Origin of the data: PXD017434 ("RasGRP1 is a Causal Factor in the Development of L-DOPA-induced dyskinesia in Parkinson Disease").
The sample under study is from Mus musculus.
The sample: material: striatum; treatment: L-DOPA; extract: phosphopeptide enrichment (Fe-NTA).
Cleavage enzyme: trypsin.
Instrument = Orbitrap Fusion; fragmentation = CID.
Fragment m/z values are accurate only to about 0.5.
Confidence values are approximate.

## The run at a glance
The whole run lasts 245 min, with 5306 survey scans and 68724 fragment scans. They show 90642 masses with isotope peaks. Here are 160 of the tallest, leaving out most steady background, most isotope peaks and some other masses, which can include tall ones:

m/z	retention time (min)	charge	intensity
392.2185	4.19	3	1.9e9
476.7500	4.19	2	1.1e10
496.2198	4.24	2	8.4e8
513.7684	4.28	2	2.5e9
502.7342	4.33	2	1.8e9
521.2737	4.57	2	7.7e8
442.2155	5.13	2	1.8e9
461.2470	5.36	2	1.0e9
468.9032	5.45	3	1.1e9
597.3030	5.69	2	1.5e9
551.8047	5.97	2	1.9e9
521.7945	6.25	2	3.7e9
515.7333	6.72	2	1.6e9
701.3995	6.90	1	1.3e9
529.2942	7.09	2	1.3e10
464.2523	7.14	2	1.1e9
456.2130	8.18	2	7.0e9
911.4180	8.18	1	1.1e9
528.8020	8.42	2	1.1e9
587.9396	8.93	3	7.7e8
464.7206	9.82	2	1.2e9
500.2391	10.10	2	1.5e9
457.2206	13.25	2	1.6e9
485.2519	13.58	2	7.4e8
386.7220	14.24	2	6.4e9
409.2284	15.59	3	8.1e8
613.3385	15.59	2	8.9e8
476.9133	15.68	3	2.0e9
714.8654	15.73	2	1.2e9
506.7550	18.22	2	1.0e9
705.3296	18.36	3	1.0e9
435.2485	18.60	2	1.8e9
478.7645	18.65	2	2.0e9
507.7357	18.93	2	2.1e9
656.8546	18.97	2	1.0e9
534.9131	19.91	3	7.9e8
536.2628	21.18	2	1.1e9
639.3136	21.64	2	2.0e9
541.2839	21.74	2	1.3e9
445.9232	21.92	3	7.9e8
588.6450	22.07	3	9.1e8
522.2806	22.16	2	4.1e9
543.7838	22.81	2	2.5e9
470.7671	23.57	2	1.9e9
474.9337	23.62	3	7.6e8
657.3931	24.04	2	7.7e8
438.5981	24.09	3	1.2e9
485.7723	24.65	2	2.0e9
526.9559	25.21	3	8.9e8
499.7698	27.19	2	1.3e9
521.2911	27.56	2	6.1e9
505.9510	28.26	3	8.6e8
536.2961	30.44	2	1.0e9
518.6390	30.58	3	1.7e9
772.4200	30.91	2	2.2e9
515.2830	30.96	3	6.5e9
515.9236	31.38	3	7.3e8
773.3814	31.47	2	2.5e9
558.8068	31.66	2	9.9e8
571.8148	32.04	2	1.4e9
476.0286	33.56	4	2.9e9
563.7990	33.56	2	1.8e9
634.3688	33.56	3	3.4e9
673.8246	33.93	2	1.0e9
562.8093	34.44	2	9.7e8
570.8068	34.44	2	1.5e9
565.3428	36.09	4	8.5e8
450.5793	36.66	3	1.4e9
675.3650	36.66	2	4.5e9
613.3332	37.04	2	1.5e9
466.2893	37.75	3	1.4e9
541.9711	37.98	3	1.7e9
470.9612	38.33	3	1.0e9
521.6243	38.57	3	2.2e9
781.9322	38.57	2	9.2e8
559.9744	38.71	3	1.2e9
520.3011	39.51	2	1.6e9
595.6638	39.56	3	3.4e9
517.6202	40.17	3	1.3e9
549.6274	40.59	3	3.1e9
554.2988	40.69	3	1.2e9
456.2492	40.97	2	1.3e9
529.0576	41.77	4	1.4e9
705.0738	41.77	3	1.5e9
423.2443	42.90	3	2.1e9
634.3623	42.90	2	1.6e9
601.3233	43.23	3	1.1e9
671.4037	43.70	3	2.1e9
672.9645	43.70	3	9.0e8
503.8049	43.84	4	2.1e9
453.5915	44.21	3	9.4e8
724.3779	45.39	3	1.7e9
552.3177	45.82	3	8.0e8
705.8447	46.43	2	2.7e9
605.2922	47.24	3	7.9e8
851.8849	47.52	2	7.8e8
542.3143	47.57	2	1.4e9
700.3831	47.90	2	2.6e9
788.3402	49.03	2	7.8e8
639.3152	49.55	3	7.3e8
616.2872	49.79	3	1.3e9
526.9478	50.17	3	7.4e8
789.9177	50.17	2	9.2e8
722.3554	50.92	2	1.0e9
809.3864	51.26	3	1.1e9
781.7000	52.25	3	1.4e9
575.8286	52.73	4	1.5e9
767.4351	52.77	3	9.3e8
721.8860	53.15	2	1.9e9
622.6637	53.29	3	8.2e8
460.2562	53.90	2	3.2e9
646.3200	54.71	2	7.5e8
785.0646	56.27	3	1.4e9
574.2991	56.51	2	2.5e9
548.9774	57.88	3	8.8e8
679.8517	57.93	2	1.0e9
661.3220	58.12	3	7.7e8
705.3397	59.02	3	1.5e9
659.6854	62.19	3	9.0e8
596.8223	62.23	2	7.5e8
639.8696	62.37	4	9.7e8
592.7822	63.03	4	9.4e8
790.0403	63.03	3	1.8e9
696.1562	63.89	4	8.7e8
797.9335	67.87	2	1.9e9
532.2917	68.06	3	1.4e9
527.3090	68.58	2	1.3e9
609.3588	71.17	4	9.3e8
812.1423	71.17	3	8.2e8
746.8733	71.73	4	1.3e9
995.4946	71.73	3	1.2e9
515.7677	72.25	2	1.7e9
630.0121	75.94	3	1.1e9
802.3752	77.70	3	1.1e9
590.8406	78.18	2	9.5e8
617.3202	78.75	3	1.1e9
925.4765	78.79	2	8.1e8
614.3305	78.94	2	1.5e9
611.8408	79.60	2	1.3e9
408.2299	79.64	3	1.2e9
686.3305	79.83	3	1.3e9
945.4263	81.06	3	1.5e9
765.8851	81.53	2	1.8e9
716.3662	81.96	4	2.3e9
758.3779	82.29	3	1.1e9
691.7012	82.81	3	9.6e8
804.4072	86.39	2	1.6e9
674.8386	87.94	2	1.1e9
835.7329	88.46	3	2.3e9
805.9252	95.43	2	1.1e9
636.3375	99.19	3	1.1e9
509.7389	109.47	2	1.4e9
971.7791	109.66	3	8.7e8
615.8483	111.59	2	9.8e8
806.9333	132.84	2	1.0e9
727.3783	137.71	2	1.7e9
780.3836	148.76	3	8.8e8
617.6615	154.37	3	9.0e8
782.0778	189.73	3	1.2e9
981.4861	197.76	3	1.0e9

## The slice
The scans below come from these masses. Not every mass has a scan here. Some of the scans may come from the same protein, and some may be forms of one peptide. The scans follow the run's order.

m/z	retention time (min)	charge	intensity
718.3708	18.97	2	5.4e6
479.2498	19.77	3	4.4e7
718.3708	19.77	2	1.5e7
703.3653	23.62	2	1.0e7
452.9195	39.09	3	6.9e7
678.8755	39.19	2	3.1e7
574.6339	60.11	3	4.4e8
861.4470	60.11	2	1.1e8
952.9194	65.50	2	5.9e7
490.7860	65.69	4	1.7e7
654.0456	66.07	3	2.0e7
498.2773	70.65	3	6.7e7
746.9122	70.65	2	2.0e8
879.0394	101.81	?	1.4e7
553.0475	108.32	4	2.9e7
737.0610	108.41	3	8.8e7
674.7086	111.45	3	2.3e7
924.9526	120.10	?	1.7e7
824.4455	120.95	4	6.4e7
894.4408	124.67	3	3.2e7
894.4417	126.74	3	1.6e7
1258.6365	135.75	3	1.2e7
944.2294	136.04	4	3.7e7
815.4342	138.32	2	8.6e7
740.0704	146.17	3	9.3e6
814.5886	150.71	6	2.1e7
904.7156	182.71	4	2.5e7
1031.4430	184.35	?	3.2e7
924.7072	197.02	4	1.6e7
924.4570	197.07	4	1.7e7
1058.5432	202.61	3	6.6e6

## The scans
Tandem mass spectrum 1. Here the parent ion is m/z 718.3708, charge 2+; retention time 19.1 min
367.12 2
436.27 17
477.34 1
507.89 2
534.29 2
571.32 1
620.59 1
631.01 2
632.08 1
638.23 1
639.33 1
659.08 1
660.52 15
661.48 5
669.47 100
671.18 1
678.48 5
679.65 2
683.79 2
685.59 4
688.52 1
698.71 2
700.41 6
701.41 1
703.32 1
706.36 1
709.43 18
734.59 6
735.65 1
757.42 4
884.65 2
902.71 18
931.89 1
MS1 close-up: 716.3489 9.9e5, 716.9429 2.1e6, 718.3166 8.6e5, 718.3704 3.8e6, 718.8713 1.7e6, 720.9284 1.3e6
Suggested sequence: [TMT6plex]-HS[Phospho]PGSPSTK[TMT6plex]
Assignment confidence: 0.98
Could also be: n/a
Protein: Ankyrin-2 (Ank2, Q8C8R3)
Explained peaks: 436.27 [b2-H3PO4] | 534.29 [b2] | 669.47 [prec-H3PO4²⁺] | 709.43 [prec-H2O²⁺] | 757.42 [b5-H2O] | 884.65 [y7-H2O] | 902.71 [y7]

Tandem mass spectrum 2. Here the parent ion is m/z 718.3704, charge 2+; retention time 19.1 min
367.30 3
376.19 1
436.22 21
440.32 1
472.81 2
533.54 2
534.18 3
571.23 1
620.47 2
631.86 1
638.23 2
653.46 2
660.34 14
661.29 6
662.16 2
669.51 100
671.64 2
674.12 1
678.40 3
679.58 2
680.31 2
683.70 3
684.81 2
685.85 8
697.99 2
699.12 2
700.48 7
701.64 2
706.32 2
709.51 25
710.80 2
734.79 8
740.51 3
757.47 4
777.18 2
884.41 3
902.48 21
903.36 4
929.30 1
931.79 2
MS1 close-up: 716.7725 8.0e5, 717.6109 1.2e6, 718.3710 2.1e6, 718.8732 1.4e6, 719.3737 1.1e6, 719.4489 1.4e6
Suggested sequence: [TMT6plex]-HS[Phospho]PGSPSTK[TMT6plex]
Assignment confidence: 0.95
Could also be: n/a
Protein: Ankyrin-2 (Ank2, Q8C8R3)
Explained peaks: 367.30 [b1] | 436.22 [b2-H3PO4] | 534.18 [b2] | 660.34 [a4] | 669.51 [prec-H3PO4²⁺] | 709.51 [prec-H2O²⁺] | 757.47 [b5-H2O] | 884.41 [y7-H2O] | 902.48 [y7] | 903.36 [y7 isotope]

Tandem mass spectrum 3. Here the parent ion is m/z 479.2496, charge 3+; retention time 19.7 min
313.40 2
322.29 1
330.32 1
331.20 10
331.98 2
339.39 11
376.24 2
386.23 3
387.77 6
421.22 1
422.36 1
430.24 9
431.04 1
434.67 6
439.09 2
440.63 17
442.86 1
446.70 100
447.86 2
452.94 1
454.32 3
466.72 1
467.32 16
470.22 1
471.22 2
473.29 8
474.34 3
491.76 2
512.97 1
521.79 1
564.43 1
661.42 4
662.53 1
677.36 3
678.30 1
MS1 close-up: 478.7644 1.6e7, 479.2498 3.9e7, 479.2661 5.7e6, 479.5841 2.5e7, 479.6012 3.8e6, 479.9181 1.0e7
Suggested sequence: [TMT6plex]-HSPGS[Phospho]PSTK[TMT6plex]
Assignment confidence: 0.95
Could also be: [TMT6plex]-HS[Phospho]PGSPSTK[TMT6plex] 0.05
Protein: Ankyrin-2 (Ank2, Q8C8R3)
Explained peaks for the leading candidate: 331.20 [y4²⁺] | 339.39 [b5-H3PO4²⁺ or a1] | 376.24 [y1] | 387.77 [b6-H3PO4²⁺] | 446.70 [prec-H3PO4³⁺] | 454.32 [b2] | 471.22 [b7-H2O²⁺] | 661.42 [y4] | 662.53 [y4 isotope] | 677.36 [b5-H3PO4] | 678.30 [b5-H3PO4 isotope]

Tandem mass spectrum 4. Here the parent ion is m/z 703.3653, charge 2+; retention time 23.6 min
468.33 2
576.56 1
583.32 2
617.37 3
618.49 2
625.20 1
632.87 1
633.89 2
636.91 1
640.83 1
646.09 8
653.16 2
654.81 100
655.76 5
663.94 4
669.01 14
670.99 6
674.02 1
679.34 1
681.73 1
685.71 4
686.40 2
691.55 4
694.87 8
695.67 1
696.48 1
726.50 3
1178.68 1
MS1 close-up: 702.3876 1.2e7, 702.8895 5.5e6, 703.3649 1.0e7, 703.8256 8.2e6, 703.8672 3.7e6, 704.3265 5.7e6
Suggested sequence: [TMT6plex]-HTPGS[Phospho]PSGK[TMT6plex]
Assignment confidence: 0.75
Could also be: [TMT6plex]-HTPGSPS[Phospho]GK[TMT6plex] 0.10
Protein: Ankyrin-2 (Ank2, Q8C8R3)
Explained peaks for the leading candidate: 617.37 [y4] | 654.81 [prec-H3PO4²⁺] | 686.40 [y5-H3PO4] | 691.55 [b5-H3PO4]

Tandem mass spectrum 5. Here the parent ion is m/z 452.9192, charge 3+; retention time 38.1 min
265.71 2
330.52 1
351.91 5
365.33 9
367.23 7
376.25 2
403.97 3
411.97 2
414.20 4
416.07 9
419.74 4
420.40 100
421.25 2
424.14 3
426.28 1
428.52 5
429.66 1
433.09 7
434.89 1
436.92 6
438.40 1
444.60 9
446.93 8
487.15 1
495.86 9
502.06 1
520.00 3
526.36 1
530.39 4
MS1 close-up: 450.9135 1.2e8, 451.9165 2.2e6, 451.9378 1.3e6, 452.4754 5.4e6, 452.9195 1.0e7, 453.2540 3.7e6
Suggested sequence: [TMT6plex]-HPPVS[Phospho]PGK[TMT6plex]
Assignment confidence: 0.99
Could also be: n/a
Protein: Ankyrin-2 (Ank2, Q8C8R3)
Explained peaks: 365.33 [b5-H3PO4²⁺] | 367.23 [b1] | 420.40 [prec-H3PO4³⁺] | 495.86 [y7²⁺] | 530.39 [y3]

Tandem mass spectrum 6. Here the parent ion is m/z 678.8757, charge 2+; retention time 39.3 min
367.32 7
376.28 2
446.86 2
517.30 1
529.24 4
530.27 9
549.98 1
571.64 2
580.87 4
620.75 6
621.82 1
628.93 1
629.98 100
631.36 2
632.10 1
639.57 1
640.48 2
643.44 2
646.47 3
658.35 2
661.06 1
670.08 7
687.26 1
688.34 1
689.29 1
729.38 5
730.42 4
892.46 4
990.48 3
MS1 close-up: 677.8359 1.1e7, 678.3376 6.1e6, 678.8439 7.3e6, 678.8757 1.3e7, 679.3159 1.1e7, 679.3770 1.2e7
Suggested sequence: [TMT6plex]-HPPVS[Phospho]PGK[TMT6plex]
Assignment confidence: 0.95
Could also be: n/a
Protein: Ankyrin-2 (Ank2, Q8C8R3)
Explained peaks: 367.32 [b1] | 530.27 [y3] | 629.98 [prec-H3PO4²⁺] | 670.08 [prec-H2O²⁺] | 729.38 [b5-H3PO4] | 892.46 [y7-H3PO4] | 990.48 [y7]

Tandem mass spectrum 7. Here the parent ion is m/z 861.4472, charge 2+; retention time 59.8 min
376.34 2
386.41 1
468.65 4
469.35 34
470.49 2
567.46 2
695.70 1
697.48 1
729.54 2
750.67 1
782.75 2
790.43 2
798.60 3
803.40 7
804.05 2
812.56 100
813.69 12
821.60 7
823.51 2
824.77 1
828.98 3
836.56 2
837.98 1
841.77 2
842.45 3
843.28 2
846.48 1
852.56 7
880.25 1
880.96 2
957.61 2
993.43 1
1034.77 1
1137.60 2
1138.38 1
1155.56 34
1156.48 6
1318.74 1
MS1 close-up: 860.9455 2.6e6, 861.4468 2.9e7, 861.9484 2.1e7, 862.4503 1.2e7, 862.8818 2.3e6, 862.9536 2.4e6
Suggested sequence: [TMT6plex]-VGT[Phospho]PTDIHSEK[TMT6plex]
Assignment confidence: 0.98
Could also be: n/a
Protein: Ankyrin-2 (Ank2, Q8C8R3)
Explained peaks: 376.34 [y1] | 469.35 [b3-H3PO4] | 470.49 [b3-H3PO4 isotope] | 812.56 [prec-H3PO4²⁺] | 842.45 [y5] | 843.28 [y5 isotope] | 1137.60 [y8-H2O] | 1155.56 [y8] | 1156.48 [y8 isotope]

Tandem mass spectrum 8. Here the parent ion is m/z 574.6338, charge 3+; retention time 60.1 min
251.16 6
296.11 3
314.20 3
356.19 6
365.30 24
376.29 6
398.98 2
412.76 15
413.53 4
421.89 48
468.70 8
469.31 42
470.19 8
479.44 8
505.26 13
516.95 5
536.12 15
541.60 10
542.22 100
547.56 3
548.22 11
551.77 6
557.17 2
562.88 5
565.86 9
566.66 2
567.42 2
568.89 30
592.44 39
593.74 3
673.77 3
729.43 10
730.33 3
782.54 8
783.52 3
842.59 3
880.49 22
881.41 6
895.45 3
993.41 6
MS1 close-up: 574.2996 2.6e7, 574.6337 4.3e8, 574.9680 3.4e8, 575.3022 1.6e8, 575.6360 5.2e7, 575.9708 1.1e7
Suggested sequence: [TMT6plex]-VGT[Phospho]PTDIHSEK[TMT6plex]
Assignment confidence: 0.98
Could also be: n/a
Protein: Ankyrin-2 (Ank2, Q8C8R3)
Explained peaks: 365.30 [y4²⁺] | 376.29 [y1] | 412.76 [y5-H2O²⁺] | 421.89 [y5²⁺] | 469.31 [b3-H3PO4] | 470.19 [b3-H3PO4 isotope] | 479.44 [y6²⁺] | 505.26 [y2] | 516.95 [b8-H3PO4²⁺] | 542.22 [prec-H3PO4³⁺] | 565.86 [b8²⁺] | 568.89 [prec-H2O³⁺] | 592.44 [y3] | 673.77 [b10²⁺] | 729.43 [y4] | 730.33 [y4 isotope] | 782.54 [b6-H3PO4] | 783.52 [b6-H3PO4 isotope] | 842.59 [y5] | 880.49 [b6] | 881.41 [b6 isotope] | 895.45 [b7-H3PO4] | 993.41 [b7]

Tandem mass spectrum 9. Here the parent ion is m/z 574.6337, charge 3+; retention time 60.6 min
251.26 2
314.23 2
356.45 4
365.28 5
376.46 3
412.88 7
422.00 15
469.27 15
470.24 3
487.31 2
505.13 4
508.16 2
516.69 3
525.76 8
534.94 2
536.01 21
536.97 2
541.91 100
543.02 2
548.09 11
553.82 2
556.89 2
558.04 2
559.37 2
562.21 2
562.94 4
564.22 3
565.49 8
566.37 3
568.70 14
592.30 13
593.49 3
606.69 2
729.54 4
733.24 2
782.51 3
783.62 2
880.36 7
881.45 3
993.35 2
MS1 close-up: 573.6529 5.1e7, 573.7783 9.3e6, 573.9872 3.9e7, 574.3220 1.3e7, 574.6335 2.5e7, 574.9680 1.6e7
The same precursor as scan 8 and at about the same time. Shared peaks include scan 8's b6, b7, b8²⁺, y2, y3, y4, y4²⁺ and y5²⁺.
Suggested sequence: [TMT6plex]-VGT[Phospho]PTDIHSEK[TMT6plex]
Assignment confidence: 0.90
Could also be: [TMT6plex]-VGTPT[Phospho]DIHSEK[TMT6plex] 0.10
Protein: Ankyrin-2 (Ank2, Q8C8R3)
Explained peaks for the leading candidate: 365.28 [y4²⁺] | 422.00 [y5²⁺] | 469.27 [b3-H3PO4] | 470.24 [b3-H3PO4 isotope] | 487.31 [y2-H2O] | 505.13 [y2] | 516.69 [b8-H3PO4²⁺] | 541.91 [prec-H3PO4³⁺] | 565.49 [b8²⁺] | 568.70 [prec-H2O³⁺] | 592.30 [y3] | 593.49 [y3 isotope] | 729.54 [y4] | 782.51 [b6-H3PO4] | 880.36 [b6] | 881.45 [b6 isotope] | 993.35 [b7]

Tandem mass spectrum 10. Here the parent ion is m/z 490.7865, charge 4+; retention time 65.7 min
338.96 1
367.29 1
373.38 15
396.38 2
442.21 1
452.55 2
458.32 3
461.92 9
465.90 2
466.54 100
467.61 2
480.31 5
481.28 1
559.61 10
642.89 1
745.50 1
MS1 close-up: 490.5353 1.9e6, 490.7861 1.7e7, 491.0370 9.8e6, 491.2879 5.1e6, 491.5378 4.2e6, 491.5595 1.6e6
Suggested sequence: [TMT6plex]-HLPVS[Phospho]PGK[TMT6plex]TEK[TMT6plex]
Assignment confidence: 0.98
Could also be: n/a
Protein: Ankyrin-2 (Ank2, Q8C8R3)
Explained peaks: 373.38 [b5-H3PO4²⁺ or y6³⁺] | 466.54 [prec-H3PO4⁴⁺] | 480.31 [b2] | 481.28 [b2 isotope] | 559.61 [y6²⁺] | 745.50 [b5-H3PO4]

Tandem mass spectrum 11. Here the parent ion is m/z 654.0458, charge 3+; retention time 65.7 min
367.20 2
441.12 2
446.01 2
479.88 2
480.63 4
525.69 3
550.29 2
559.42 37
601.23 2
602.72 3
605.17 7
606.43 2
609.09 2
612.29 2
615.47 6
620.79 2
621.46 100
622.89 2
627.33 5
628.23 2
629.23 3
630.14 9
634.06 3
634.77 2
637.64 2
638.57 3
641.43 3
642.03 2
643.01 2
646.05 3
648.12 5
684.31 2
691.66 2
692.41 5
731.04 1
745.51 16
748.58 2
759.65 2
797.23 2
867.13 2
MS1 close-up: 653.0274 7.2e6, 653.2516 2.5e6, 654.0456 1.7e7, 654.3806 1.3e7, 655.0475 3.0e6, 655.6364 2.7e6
Suggested sequence: [TMT6plex]-HLPVS[Phospho]PGK[TMT6plex]TEK[TMT6plex]
Assignment confidence: 0.98
Could also be: n/a
Protein: Ankyrin-2 (Ank2, Q8C8R3)
Explained peaks: 559.42 [y6²⁺] | 606.43 [y3] | 621.46 [prec-H3PO4³⁺] | 629.23 [b8-H3PO4²⁺] | 643.01 [y7²⁺] | 745.51 [b5-H3PO4]

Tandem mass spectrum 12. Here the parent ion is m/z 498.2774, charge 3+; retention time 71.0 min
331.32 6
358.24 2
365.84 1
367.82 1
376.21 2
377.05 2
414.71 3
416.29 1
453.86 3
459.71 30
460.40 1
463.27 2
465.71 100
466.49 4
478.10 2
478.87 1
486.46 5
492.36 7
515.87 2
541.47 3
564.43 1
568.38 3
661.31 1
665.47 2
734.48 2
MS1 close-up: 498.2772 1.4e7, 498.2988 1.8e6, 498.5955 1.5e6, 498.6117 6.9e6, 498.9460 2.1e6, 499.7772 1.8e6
Suggested sequence: [TMT6plex]-QPPIS[Phospho]PTSK[TMT6plex]
Assignment confidence: 0.99
Could also be: n/a
Protein: Ankyrin-2 (Ank2, Q8C8R3)
Explained peaks: 331.32 [y4²⁺] | 376.21 [y1] | 414.71 [y5²⁺] | 463.27 [y2] | 465.71 [prec-H3PO4³⁺] | 492.36 [prec-H2O³⁺] | 568.38 [y8²⁺] | 665.47 [b4] | 734.48 [b5-H3PO4]

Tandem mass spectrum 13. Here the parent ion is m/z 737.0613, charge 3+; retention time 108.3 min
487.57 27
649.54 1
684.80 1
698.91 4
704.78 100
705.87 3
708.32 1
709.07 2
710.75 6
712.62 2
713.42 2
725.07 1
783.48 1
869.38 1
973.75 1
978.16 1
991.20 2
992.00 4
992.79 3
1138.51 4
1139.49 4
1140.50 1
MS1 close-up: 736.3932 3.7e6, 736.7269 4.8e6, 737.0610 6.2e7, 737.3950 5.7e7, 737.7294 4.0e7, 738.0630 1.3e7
Suggested sequence: [TMT6plex]-K[TMT6plex]RFT[Phospho]PEEEMFK[TMT6plex]
Assignment confidence: 0.90
Could also be: n/a
Protein: Ankyrin-2 (Ank2, Q8C8R3)
Explained peaks: 487.57 [b4-H3PO4²⁺] | 704.78 [prec-H3PO4³⁺] | 1138.51 [y7]

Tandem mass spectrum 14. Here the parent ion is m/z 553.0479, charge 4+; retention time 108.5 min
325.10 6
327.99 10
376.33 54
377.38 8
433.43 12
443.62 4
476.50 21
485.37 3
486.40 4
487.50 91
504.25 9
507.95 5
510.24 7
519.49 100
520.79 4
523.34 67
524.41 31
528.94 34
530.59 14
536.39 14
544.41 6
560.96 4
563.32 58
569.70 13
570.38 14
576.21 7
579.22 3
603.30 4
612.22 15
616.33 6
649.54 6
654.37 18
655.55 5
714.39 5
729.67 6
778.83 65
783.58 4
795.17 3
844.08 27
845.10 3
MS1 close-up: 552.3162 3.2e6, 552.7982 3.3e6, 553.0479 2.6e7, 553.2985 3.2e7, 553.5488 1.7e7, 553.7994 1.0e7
Suggested sequence: [TMT6plex]-K[TMT6plex]RFT[Phospho]PEEEMFK[TMT6plex]
Assignment confidence: 0.99
Could also be: n/a
Protein: Ankyrin-2 (Ank2, Q8C8R3)
Explained peaks: 327.99 [y3²⁺] | 376.33 [y1] | 377.38 [y1 isotope] | 433.43 [b6³⁺] | 476.50 [b7³⁺] | 487.50 [b4-H3PO4²⁺] | 519.49 [b8³⁺] | 523.34 [y2] | 524.41 [y2 isotope] | 528.94 [prec-H3PO4⁴⁺] | 530.59 [b9-H3PO4³⁺] | 563.32 [b9³⁺] | 569.70 [y7²⁺] | 612.22 [b10³⁺] | 649.54 [b6²⁺] | 654.37 [y3] | 655.55 [y3 isotope] | 729.67 [b8-H3PO4²⁺] | 778.83 [b8²⁺] | 783.58 [y4] | 795.17 [b9-H3PO4²⁺] | 844.08 [b9²⁺]

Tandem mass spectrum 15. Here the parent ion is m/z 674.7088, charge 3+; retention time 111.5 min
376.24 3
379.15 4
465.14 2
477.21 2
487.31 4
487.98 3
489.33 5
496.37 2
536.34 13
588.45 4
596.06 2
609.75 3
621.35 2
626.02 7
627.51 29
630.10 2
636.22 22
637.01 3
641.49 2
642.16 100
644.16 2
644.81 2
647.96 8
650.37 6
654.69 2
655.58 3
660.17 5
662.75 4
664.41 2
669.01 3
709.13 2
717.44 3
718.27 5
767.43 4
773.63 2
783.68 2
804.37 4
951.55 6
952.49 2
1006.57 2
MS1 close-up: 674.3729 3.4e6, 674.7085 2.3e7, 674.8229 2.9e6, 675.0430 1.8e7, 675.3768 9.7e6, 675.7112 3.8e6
Suggested sequence: [TMT6plex]-K[TMT6plex]TS[Phospho]TDFSEVIK[TMT6plex]
Assignment confidence: 0.75
Could also be: [TMT6plex]-K[TMT6plex]T[Phospho]STDFSEVIK[TMT6plex] 0.20; [TMT6plex]-K[TMT6plex]TST[Phospho]DFSEVIK[TMT6plex] 0.05
Protein: Ankyrin-2 (Ank2, Q8C8R3)
Explained peaks for the leading candidate: 376.24 [y1] | 379.15 [b3-H3PO4²⁺] | 487.31 [b5-H3PO4²⁺] | 489.33 [y2] | 536.34 [b5²⁺] | 588.45 [y3] | 609.75 [b6²⁺] | 642.16 [prec-H3PO4³⁺] | 717.44 [y4] | 767.43 [b9²⁺] | 951.55 [y6] | 952.49 [y6 isotope]

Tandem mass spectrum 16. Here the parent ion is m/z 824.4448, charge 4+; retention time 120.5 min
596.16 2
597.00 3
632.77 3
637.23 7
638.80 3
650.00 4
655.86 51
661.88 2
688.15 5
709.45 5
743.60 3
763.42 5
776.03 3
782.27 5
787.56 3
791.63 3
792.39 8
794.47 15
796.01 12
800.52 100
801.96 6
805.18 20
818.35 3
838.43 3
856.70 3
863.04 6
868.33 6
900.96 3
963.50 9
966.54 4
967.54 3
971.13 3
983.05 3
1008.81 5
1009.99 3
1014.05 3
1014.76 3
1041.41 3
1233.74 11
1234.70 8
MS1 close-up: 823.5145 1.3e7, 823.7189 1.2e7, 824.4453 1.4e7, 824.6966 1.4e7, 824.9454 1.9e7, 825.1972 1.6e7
Suggested sequence: [TMT6plex]-TAEGTEPK[TMT6plex]PQGAIRS[Phospho]PQGLELPLPNR
Assignment confidence: 0.90
Could also be: n/a
Protein: Ankyrin-2 (Ank2, Q8C8R3)
Explained peaks: 655.86 [b15-H3PO4³⁺] | 709.45 [y6] | 794.47 [y19³⁺] | 818.35 [b6] | 838.43 [y7] | 963.50 [y17²⁺] | 1233.74 [y11] | 1234.70 [y11 isotope]

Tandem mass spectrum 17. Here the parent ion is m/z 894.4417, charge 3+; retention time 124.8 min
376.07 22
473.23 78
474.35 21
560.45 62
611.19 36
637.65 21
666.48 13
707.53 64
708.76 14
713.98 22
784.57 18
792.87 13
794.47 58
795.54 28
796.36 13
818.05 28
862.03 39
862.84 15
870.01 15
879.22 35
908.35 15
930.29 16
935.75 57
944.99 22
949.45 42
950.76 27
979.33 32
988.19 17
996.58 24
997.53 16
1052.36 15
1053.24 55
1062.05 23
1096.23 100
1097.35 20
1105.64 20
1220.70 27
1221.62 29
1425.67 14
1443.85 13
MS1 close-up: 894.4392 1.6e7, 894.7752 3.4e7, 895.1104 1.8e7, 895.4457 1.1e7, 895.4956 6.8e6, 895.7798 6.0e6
Suggested sequence: [TMT6plex]-HEGLAETPETS[Phospho]PESLSFSPK[TMT6plex]
Assignment confidence: 0.50
Could also be: [TMT6plex]-HEGLAET[Phospho]PETSPESLSFSPK[TMT6plex] 0.35; [TMT6plex]-HEGLAETPET[Phospho]SPESLSFSPK[TMT6plex] 0.05
Protein: Ankyrin-2 (Ank2, Q8C8R3)
Explained peaks for the leading candidate: 376.07 [y1] | 473.23 [y2] | 474.35 [y2 isotope] | 560.45 [y3] | 611.19 [y9²⁺] | 666.48 [b4] | 707.53 [y4] | 794.47 [y5] | 862.03 [prec-H3PO4³⁺] | 879.22 [b14-H2O²⁺] | 908.35 [y14²⁺] | 935.75 [b15-H2O²⁺] | 949.45 [b7-H2O] | 988.19 [b16²⁺] | 1096.23 [b18-H2O²⁺] | 1220.70 [y9]

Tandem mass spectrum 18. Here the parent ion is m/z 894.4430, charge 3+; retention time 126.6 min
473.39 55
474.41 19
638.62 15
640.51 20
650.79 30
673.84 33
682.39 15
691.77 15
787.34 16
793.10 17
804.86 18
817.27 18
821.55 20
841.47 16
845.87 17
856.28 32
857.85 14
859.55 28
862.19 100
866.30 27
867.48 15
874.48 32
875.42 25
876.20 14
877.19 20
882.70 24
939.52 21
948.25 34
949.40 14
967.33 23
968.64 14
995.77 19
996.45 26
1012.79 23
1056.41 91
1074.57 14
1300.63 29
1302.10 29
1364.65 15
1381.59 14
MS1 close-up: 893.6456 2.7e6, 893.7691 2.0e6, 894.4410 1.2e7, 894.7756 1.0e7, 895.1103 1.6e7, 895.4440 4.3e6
Suggested sequence: [TMT6plex]-HEGLAETPETSPESLSFS[Phospho]PK[TMT6plex]
Assignment confidence: 0.90
Could also be: n/a
Protein: Ankyrin-2 (Ank2, Q8C8R3)
Explained peaks: 473.39 [y2] | 474.41 [y2 isotope] | 640.51 [y3] | 650.79 [y9²⁺] | 682.39 [b11-H2O²⁺] | 691.77 [b11²⁺] | 787.34 [y4] | 804.86 [b13²⁺] | 857.85 [y13²⁺] | 859.55 [y14-H3PO4²⁺] | 862.19 [prec-H3PO4³⁺] | 866.30 [b6] | 867.48 [b6 isotope] | 874.48 [y5] | 948.25 [b16²⁺] | 1012.79 [b17-H2O²⁺] | 1074.57 [y7] | 1300.63 [y9] | 1381.59 [b11]

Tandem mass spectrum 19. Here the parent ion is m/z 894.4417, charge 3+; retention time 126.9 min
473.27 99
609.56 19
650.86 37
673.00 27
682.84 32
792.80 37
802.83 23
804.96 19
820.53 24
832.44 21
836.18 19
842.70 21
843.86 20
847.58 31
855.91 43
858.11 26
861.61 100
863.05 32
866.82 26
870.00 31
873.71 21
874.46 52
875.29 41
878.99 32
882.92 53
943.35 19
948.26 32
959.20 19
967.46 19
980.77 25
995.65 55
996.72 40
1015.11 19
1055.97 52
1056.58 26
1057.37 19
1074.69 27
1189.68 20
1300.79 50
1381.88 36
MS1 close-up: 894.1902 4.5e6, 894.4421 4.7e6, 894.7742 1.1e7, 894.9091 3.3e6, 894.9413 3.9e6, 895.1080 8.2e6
Same precursor as scan 18 and at about the same time. Recurring here: scan 18's b11, b16²⁺, y2, y5, y7, y9 and y13²⁺.
Suggested sequence: [TMT6plex]-HEGLAETPETSPESLSFS[Phospho]PK[TMT6plex]
Assignment confidence: 0.85
Could also be: n/a
Protein: Ankyrin-2 (Ank2, Q8C8R3)
Explained peaks: 473.27 [y2] | 858.11 [y13²⁺] | 861.61 [prec-H3PO4³⁺] | 866.82 [b6] | 874.46 [y5] | 948.26 [b16²⁺] | 967.46 [b7] | 1074.69 [y7] | 1300.79 [y9] | 1381.88 [b11]

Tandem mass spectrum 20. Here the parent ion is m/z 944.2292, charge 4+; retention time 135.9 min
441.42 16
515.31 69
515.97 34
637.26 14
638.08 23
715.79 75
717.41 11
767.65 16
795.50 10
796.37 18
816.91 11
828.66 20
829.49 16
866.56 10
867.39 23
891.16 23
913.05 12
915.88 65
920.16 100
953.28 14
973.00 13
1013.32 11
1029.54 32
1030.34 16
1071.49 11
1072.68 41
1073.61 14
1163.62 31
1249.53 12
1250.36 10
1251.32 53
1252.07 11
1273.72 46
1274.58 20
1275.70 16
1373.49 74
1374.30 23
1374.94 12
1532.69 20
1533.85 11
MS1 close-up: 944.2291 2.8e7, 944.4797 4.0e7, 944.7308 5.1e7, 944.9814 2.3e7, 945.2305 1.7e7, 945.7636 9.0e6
Suggested sequence: [TMT6plex]-TQSESETQESLT[Phospho]PSEVTK[TMT6plex]PFPPSDASVK[TMT6plex]
Assignment confidence: 0.50
Could also be: [TMT6plex]-TQSESETQES[Phospho]LTPSEVTK[TMT6plex]PFPPSDASVK[TMT6plex] 0.35
Protein: Ankyrin-2 (Ank2, Q8C8R3)
Explained peaks for the leading candidate: 515.31 [y8²⁺] | 637.26 [y10²⁺] | 715.79 [y16³⁺] | 866.56 [y12²⁺] | 891.16 [b6] | 920.16 [prec-H3PO4⁴⁺] | 1029.54 [y8] | 1030.34 [y8 isotope] | 1072.68 [y16²⁺ or b17²⁺] | 1249.53 [b9] | 1250.36 [b9 isotope] | 1251.32 [b18²⁺] | 1273.72 [y10] | 1274.58 [y10 isotope] | 1373.49 [b20²⁺] | 1532.69 [b12-H3PO4] | 1533.85 [b12-H3PO4 isotope]

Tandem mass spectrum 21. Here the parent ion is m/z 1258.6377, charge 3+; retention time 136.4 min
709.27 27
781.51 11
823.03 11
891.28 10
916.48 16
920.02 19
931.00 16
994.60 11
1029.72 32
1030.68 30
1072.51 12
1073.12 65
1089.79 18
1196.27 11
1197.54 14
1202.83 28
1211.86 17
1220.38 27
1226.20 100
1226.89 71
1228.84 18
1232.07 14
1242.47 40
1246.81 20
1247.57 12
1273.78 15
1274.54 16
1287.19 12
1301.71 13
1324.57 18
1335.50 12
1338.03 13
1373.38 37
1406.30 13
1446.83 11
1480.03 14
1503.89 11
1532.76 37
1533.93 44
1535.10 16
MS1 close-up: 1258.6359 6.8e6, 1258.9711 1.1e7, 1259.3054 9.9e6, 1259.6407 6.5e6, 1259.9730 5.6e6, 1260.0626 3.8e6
Suggested sequence: [TMT6plex]-TQSESETQESLT[Phospho]PSEVTK[TMT6plex]PFPPSDASVK[TMT6plex]
Assignment confidence: 0.35
Could also be: [TMT6plex]-TQSESETQES[Phospho]LTPSEVTK[TMT6plex]PFPPSDASVK[TMT6plex] 0.15
Protein: Ankyrin-2 (Ank2, Q8C8R3), if the peptide is right
Explained peaks for the leading candidate: 891.28 [b6] | 1029.72 [y8] | 1072.51 [b17²⁺ or y16²⁺] | 1226.20 [prec-H3PO4³⁺] | 1273.78 [y10] | 1324.57 [b20-H3PO4²⁺] | 1373.38 [b20²⁺] | 1532.76 [b12-H3PO4] | 1533.93 [b12-H3PO4 isotope]

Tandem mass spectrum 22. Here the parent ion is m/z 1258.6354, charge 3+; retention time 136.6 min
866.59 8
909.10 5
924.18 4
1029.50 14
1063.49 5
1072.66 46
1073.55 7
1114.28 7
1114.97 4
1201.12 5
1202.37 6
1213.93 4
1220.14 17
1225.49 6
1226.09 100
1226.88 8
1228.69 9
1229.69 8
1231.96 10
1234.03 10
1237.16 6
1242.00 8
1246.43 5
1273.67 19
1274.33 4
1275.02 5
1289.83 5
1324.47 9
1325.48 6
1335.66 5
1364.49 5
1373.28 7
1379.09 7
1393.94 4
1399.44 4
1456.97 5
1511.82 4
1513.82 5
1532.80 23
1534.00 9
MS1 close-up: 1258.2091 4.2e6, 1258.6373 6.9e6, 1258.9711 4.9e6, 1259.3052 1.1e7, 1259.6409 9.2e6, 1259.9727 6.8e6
Suggested sequence: [TMT6plex]-TQSESETQESLT[Phospho]PSEVTK[TMT6plex]PFPPSDASVK[TMT6plex]
Assignment confidence: 0.70
Could also be: [TMT6plex]-TQSESETQES[Phospho]LTPSEVTK[TMT6plex]PFPPSDASVK[TMT6plex] 0.15
Protein: Ankyrin-2 (Ank2, Q8C8R3)
Explained peaks for the leading candidate: 866.59 [y12²⁺] | 1029.50 [y8] | 1072.66 [b17²⁺ or y16²⁺] | 1114.28 [y17-H3PO4²⁺] | 1202.37 [b18-H3PO4²⁺] | 1220.14 [y18²⁺] | 1226.09 [prec-H3PO4³⁺] | 1242.00 [b18-H2O²⁺] | 1273.67 [y10] | 1324.47 [b20-H3PO4²⁺] | 1513.82 [b23²⁺] | 1532.80 [b12-H3PO4] | 1534.00 [b12-H3PO4 isotope]

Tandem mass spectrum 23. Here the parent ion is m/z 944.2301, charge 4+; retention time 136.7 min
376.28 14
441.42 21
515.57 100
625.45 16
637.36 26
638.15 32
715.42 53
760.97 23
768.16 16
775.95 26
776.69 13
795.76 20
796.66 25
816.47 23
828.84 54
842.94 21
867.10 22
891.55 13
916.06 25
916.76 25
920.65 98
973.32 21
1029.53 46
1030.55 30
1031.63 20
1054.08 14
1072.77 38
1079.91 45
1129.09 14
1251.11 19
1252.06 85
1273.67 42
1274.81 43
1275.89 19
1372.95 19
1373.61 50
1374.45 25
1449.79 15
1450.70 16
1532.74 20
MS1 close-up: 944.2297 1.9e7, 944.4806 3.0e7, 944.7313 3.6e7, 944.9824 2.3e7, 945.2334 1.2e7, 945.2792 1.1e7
Suggested sequence: [TMT6plex]-TQSESETQESLT[Phospho]PSEVTK[TMT6plex]PFPPSDASVK[TMT6plex]
Assignment confidence: 0.60
Could also be: [TMT6plex]-TQSESETQESLTPS[Phospho]EVTK[TMT6plex]PFPPSDASVK[TMT6plex] 0.15; [TMT6plex]-TQSESETQES[Phospho]LTPSEVTK[TMT6plex]PFPPSDASVK[TMT6plex] 0.10
Protein: Ankyrin-2 (Ank2, Q8C8R3)
Explained peaks for the leading candidate: 376.28 [y1] | 515.57 [y8²⁺] | 625.45 [b9²⁺] | 637.36 [y10²⁺] | 715.42 [y16³⁺] | 775.95 [y17³⁺] | 891.55 [b6] | 916.06 [y13²⁺] | 973.32 [b16-H3PO4²⁺] | 1029.53 [y8] | 1030.55 [y8 isotope] | 1072.77 [y16²⁺ or b17²⁺] | 1251.11 [b18²⁺ or b19-H3PO4²⁺] | 1273.67 [y10] | 1274.81 [y10 isotope] | 1373.61 [b20²⁺] | 1449.79 [b11] | 1450.70 [b11 isotope] | 1532.74 [b12-H3PO4]

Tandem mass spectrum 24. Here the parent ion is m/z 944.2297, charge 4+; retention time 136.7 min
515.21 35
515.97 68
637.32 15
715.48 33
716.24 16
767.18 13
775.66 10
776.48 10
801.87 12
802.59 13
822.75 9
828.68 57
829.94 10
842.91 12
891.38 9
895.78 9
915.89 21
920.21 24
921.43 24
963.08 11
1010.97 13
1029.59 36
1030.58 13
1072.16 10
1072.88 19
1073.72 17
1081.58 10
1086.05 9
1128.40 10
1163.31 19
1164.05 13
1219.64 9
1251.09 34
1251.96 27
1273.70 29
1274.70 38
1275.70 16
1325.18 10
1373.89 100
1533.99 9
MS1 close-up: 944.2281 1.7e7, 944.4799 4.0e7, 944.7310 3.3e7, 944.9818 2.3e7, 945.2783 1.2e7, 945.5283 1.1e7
Suggested sequence: [TMT6plex]-TQSESETQESLT[Phospho]PSEVTK[TMT6plex]PFPPSDASVK[TMT6plex]
Assignment confidence: 0.40
Could also be: [TMT6plex]-TQSESETQES[Phospho]LTPSEVTK[TMT6plex]PFPPSDASVK[TMT6plex] 0.15; [TMT6plex]-TQSESETQESLTPS[Phospho]EVTK[TMT6plex]PFPPSDASVK[TMT6plex] 0.10; [TMT6plex]-TQSESET[Phospho]QESLTPSEVTK[TMT6plex]PFPPSDASVK[TMT6plex] 0.10
Protein: Ankyrin-2 (Ank2, Q8C8R3), if the peptide is right
Explained peaks for the leading candidate: 515.21 [y8²⁺] | 637.32 [y10²⁺] | 715.48 [y16³⁺] | 891.38 [b6] | 920.21 [prec-H3PO4⁴⁺] | 1029.59 [y8] | 1030.58 [y8 isotope] | 1072.88 [y16²⁺ or b17²⁺] | 1163.31 [y17²⁺] | 1219.64 [y18²⁺] | 1251.09 [b18²⁺] | 1273.70 [y10]

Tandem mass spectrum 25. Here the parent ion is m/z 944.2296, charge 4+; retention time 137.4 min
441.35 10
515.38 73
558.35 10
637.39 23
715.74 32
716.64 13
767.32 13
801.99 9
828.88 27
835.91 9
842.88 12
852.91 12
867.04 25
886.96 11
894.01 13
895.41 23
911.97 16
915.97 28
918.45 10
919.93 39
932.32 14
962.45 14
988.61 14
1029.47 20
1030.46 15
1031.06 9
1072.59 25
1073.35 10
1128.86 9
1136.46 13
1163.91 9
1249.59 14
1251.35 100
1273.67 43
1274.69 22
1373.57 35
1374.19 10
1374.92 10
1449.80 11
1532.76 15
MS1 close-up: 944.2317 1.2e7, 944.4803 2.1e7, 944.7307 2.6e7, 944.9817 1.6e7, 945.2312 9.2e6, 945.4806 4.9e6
Suggested sequence: [TMT6plex]-TQSESETQESLT[Phospho]PSEVTK[TMT6plex]PFPPSDASVK[TMT6plex]
Assignment confidence: 0.70
Could also be: [TMT6plex]-TQSESETQES[Phospho]LTPSEVTK[TMT6plex]PFPPSDASVK[TMT6plex] 0.10
Protein: Ankyrin-2 (Ank2, Q8C8R3)
Explained peaks for the leading candidate: 441.35 [b2-H2O] | 515.38 [y8²⁺] | 637.39 [y10²⁺] | 715.74 [y16³⁺] | 915.97 [y13²⁺] | 919.93 [prec-H3PO4⁴⁺] | 932.32 [y7] | 1029.47 [y8] | 1030.46 [y8 isotope] | 1072.59 [b17²⁺ or y16²⁺] | 1249.59 [b9] | 1251.35 [b18²⁺] | 1273.67 [y10] | 1274.69 [y10 isotope] | 1373.57 [b20²⁺] | 1449.80 [b11] | 1532.76 [b12-H3PO4]

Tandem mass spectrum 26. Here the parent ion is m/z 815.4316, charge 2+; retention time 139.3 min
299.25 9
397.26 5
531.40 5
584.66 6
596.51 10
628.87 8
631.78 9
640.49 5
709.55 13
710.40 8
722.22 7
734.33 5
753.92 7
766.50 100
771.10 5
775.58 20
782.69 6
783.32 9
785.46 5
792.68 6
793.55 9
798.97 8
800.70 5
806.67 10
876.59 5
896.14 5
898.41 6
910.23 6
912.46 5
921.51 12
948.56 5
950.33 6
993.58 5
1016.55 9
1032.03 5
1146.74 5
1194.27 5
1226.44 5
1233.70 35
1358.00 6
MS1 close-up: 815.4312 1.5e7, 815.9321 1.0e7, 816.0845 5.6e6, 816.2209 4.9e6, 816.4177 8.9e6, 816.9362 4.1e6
Suggested sequence: [TMT6plex]-S[Phospho]PQGLELPLPNR
Assignment confidence: 0.99
Could also be: n/a
Protein: Ankyrin-2 (Ank2, Q8C8R3)
Explained peaks: 397.26 [b1] | 596.51 [y5] | 709.55 [y6] | 710.40 [y6 isotope] | 766.50 [prec-H3PO4²⁺] | 775.58 [b5-NH3] | 792.68 [b5] | 806.67 [prec-H2O²⁺] | 921.51 [b6] | 1016.55 [b7-H2O] | 1146.74 [b9-H3PO4] | 1233.70 [y11] | 1358.00 [b11-H3PO4]

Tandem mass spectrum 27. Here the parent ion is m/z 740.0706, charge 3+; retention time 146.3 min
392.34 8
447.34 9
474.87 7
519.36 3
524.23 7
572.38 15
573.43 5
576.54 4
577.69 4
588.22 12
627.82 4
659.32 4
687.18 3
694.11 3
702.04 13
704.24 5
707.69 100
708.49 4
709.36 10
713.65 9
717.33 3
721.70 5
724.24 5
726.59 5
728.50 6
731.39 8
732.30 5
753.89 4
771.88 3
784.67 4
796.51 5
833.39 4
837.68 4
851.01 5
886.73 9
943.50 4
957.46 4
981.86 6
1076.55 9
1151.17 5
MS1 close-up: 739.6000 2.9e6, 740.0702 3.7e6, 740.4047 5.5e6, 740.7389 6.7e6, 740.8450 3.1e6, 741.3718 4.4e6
Suggested sequence: [TMT6plex]-IK[TMT6plex]T[Phospho]FDELEQEAK[TMT6plex]
Assignment confidence: 0.99
Could also be: n/a
Protein: Ankyrin-2 (Ank2, Q8C8R3)
Explained peaks: 392.34 [b3-H3PO4²⁺] | 447.34 [y2] | 572.38 [b5²⁺] | 588.22 [b6-H3PO4²⁺] | 704.24 [y4] | 707.69 [prec-H3PO4³⁺] | 709.36 [b8-H3PO4²⁺] | 833.39 [y5] | 837.68 [b10-H3PO4²⁺] | 886.73 [b10²⁺]

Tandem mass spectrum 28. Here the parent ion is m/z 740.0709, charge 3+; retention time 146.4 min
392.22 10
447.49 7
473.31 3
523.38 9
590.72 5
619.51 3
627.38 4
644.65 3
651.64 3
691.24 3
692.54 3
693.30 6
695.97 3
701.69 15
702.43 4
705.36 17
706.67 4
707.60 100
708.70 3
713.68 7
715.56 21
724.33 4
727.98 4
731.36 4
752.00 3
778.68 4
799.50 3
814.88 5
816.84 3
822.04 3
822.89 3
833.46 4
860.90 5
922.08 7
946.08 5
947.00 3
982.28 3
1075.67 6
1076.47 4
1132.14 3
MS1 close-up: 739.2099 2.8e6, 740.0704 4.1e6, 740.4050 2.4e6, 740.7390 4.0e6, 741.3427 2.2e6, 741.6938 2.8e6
Suggested sequence: [TMT6plex]-IK[TMT6plex]T[Phospho]FDELEQEAK[TMT6plex]
Assignment confidence: 0.98
Could also be: n/a
Protein: Ankyrin-2 (Ank2, Q8C8R3)
Explained peaks: 392.22 [b3-H3PO4²⁺] | 447.49 [y2] | 523.38 [b5-H3PO4²⁺] | 644.65 [b7-H3PO4²⁺] | 707.60 [prec-H3PO4³⁺] | 822.04 [b9²⁺] | 833.46 [y5] | 922.08 [b11²⁺] | 1075.67 [y7]

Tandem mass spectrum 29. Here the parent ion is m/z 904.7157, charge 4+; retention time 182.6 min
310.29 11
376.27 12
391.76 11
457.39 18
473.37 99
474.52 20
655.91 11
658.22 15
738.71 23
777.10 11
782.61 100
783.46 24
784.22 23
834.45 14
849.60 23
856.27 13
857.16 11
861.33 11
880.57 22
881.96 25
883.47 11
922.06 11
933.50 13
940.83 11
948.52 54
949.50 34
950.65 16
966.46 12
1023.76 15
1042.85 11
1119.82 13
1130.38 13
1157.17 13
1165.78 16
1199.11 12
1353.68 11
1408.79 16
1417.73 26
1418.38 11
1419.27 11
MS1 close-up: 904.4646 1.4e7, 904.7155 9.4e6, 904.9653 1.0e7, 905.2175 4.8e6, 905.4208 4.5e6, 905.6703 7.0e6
Suggested sequence: [TMT6plex]-VQPPSPLPSSIDSNSS[Phospho]PEEATQFQPIVPK[TMT6plex] with an M+1 precursor
Assignment confidence: 0.50
Could also be: [TMT6plex]-VQPPSPLPSSIDSNS[Phospho]SPEEATQFQPIVPK[TMT6plex] with an M+1 precursor 0.10; [TMT6plex]-VQPPSPLPSS[Phospho]IDSNSSPEEATQFQPIVPK[TMT6plex] with an M+1 precursor 0.10; [TMT6plex]-VQPPSPLPSSIDS[Phospho]NSSPEEATQFQPIVPK[TMT6plex] with an M+1 precursor 0.10
Protein: Ankyrin-2 (Ank2, Q8C8R3), if the peptide is right
Explained peaks for the leading candidate: 376.27 [y1] | 391.76 [y5²⁺] | 457.39 [b2] | 473.37 [y2] | 474.52 [y2 isotope] | 782.61 [y5] | 783.46 [y5 isotope] | 940.83 [y14²⁺] | 948.52 [b7] | 949.50 [b7 isotope]

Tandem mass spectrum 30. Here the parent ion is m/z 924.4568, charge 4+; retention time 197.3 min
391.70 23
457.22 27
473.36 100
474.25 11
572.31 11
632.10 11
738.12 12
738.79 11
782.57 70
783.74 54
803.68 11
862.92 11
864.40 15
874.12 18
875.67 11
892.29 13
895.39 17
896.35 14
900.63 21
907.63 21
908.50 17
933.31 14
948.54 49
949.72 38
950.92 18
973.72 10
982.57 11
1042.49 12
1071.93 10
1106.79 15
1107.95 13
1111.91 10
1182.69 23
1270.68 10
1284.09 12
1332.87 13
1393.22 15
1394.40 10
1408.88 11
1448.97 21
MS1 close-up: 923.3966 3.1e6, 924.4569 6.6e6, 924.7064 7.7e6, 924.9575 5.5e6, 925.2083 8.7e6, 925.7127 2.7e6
Suggested sequence: [TMT6plex]-VQPPSPLPSSIDS[Phospho]NSS[Phospho]PEEATQFQPIVPK[TMT6plex]
Assignment confidence: 0.25
Could also be: [TMT6plex]-VQPPSPLPSSIDSNS[Phospho]S[Phospho]PEEATQFQPIVPK[TMT6plex] 0.15; [TMT6plex]-VQPPSPLPS[Phospho]SIDSNSS[Phospho]PEEATQFQPIVPK[TMT6plex] 0.10; [TMT6plex]-VQPPSPLPSS[Phospho]IDSNSS[Phospho]PEEATQFQPIVPK[TMT6plex] 0.10
Protein: Ankyrin-2 (Ank2, Q8C8R3), if the peptide is right
Explained peaks for the leading candidate: 391.70 [y5²⁺] | 457.22 [b2] | 473.36 [y2] | 474.25 [y2 isotope] | 572.31 [y3] | 782.57 [y5] | 948.54 [b7] | 949.72 [b7 isotope] | 1270.68 [b22-H3PO4²⁺] | 1332.87 [b11] | 1393.22 [b23²⁺]

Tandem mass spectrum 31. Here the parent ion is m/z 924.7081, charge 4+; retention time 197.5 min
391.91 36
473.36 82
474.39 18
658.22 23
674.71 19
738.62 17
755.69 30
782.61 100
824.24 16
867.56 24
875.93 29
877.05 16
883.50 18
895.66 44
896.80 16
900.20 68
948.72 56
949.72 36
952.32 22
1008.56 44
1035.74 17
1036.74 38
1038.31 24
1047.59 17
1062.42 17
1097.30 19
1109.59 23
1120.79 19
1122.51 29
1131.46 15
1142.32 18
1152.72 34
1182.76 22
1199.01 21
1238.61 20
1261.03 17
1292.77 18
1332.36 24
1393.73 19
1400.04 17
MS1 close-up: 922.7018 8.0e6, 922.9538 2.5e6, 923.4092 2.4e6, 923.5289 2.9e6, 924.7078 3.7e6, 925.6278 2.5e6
Suggested sequence: [TMT6plex]-VQPPSPLPSSIDSNSS[Phospho]PEEAT[Phospho]QFQPIVPK[TMT6plex] with an M+1 precursor
Assignment confidence: 0.10
Could also be: [TMT6plex]-VQPPSPLPSSIDS[Phospho]NSS[Phospho]PEEATQFQPIVPK[TMT6plex] with an M+1 precursor 0.10; [TMT6plex]-VQPPSPLPS[Phospho]SIDSNSS[Phospho]PEEATQFQPIVPK[TMT6plex] with an M+1 precursor 0.10; [TMT6plex]-VQPPSPLPSSIDSNS[Phospho]S[Phospho]PEEATQFQPIVPK[TMT6plex] with an M+1 precursor 0.10
Protein: Ankyrin-2 (Ank2, Q8C8R3), if the peptide is right
Explained peaks for the leading candidate: 391.91 [y5²⁺] | 473.36 [y2] | 474.39 [y2 isotope] | 738.62 [b5] | 782.61 [y5] | 900.20 [prec-H3PO4⁴⁺] | 948.72 [b7] | 949.72 [b7 isotope] | 952.32 [b16²⁺] | 1120.79 [b19-H2O²⁺] | 1238.61 [y19²⁺]

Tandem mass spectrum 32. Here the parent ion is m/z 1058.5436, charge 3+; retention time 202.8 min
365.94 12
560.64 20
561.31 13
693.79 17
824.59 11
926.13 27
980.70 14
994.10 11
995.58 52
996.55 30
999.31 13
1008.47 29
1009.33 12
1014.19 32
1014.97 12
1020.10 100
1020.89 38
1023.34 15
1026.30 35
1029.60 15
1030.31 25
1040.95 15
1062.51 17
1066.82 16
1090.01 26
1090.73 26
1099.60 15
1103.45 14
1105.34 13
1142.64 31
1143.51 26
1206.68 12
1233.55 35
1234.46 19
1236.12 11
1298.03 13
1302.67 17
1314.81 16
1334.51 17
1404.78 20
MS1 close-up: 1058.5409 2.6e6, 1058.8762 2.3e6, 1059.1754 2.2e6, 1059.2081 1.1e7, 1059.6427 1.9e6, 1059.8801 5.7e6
Suggested sequence: [TMT6plex]-AQVHLDQVITS[Phospho]PFNTAFPLDYMK[TMT6plex]
Assignment confidence: 0.80
Could also be: [TMT6plex]-AQVHLDQVIT[Phospho]SPFNTAFPLDYMK[TMT6plex] 0.10
Protein: Ankyrin-2 (Ank2, Q8C8R3)
Explained peaks for the leading candidate: 561.31 [b8²⁺] | 824.59 [b13-H3PO4²⁺] | 995.58 [y6] | 996.55 [y6 isotope] | 1026.30 [prec-H3PO4³⁺] | 1040.95 [b17-H3PO4²⁺] | 1090.01 [b17²⁺ or b18-H3PO4²⁺] | 1142.64 [y7] | 1143.51 [y7 isotope] | 1233.55 [b9] | 1234.46 [b9 isotope] | 1314.81 [y9] | 1334.51 [b21²⁺]

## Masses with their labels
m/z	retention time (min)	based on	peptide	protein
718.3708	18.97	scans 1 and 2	[TMT6plex]-HS[Phospho]PGSPSTK[TMT6plex]	Ank2
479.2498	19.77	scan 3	[TMT6plex]-HSPGS[Phospho]PSTK[TMT6plex] (site uncertain)	Ank2
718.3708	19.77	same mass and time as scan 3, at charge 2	[TMT6plex]-HSPGS[Phospho]PSTK[TMT6plex] (site uncertain)	Ank2
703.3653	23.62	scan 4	[TMT6plex]-HTPGS[Phospho]PSGK[TMT6plex] (site uncertain)	Ank2
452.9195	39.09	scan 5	[TMT6plex]-HPPVS[Phospho]PGK[TMT6plex]	Ank2
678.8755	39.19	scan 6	[TMT6plex]-HPPVS[Phospho]PGK[TMT6plex]	Ank2
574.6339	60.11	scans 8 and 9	[TMT6plex]-VGT[Phospho]PTDIHSEK[TMT6plex]	Ank2
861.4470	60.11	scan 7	[TMT6plex]-VGT[Phospho]PTDIHSEK[TMT6plex]	Ank2
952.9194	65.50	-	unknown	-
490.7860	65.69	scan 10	[TMT6plex]-HLPVS[Phospho]PGK[TMT6plex]TEK[TMT6plex]	Ank2
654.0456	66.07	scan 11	[TMT6plex]-HLPVS[Phospho]PGK[TMT6plex]TEK[TMT6plex]	Ank2
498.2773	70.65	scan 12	[TMT6plex]-QPPIS[Phospho]PTSK[TMT6plex]	Ank2
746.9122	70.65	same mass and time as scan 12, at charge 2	[TMT6plex]-QPPIS[Phospho]PTSK[TMT6plex]	Ank2
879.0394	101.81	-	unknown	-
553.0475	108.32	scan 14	[TMT6plex]-K[TMT6plex]RFT[Phospho]PEEEMFK[TMT6plex]	Ank2
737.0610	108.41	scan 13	[TMT6plex]-K[TMT6plex]RFT[Phospho]PEEEMFK[TMT6plex]	Ank2
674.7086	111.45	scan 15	[TMT6plex]-K[TMT6plex]TS[Phospho]TDFSEVIK[TMT6plex] (site uncertain)	Ank2
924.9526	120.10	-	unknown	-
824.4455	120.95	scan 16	[TMT6plex]-TAEGTEPK[TMT6plex]PQGAIRS[Phospho]PQGLELPLPNR	Ank2
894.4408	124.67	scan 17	[TMT6plex]-HEGLAETPETS[Phospho]PESLSFSPK[TMT6plex] (site uncertain)	Ank2
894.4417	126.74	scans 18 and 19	[TMT6plex]-HEGLAETPETSPESLSFS[Phospho]PK[TMT6plex]	Ank2
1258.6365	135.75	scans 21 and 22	[TMT6plex]-TQSESETQESLT[Phospho]PSEVTK[TMT6plex]PFPPSDASVK[TMT6plex] (site uncertain)	Ank2
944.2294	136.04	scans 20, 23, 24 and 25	[TMT6plex]-TQSESETQESLT[Phospho]PSEVTK[TMT6plex]PFPPSDASVK[TMT6plex] (site uncertain)	Ank2
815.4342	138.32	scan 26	[TMT6plex]-S[Phospho]PQGLELPLPNR	Ank2
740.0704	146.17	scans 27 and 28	[TMT6plex]-IK[TMT6plex]T[Phospho]FDELEQEAK[TMT6plex]	Ank2
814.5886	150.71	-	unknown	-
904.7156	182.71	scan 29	[TMT6plex]-VQPPSPLPSSIDSNSS[Phospho]PEEATQFQPIVPK[TMT6plex] with an M+1 precursor (uncertain)	Ank2, if the peptide is right
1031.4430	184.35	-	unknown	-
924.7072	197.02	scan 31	[TMT6plex]-VQPPSPLPSSIDSNSS[Phospho]PEEAT[Phospho]QFQPIVPK[TMT6plex] with an M+1 precursor (only a guess)	Ank2, if the peptide is right
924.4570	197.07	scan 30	[TMT6plex]-VQPPSPLPSSIDS[Phospho]NSS[Phospho]PEEATQFQPIVPK[TMT6plex] (only a guess)	Ank2, if the peptide is right
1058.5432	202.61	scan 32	[TMT6plex]-AQVHLDQVITS[Phospho]PFNTAFPLDYMK[TMT6plex] (site uncertain)	Ank2

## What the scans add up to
- Scans 1, 2, 3, 4, 5, 6, 7, 8, 9, 10, 11, 12, 13, 14, 15, 16, 17, 18, 19, 20, 22, 23, 25, 26, 27, 28 and 32: 14 peptides of Ankyrin-2 (Ank2, Q8C8R3). These scans cover residues 1838-1846, 1861-1869, 1885-1892, 1921-1940, 2094-2104, 2125-2147, 2196-2215, 2230-2240, 2322-2375, 2539-2549 and 2554-2565 of its 3898 residues. Scans 21, 24, 29, 30 and 31 may belong here too.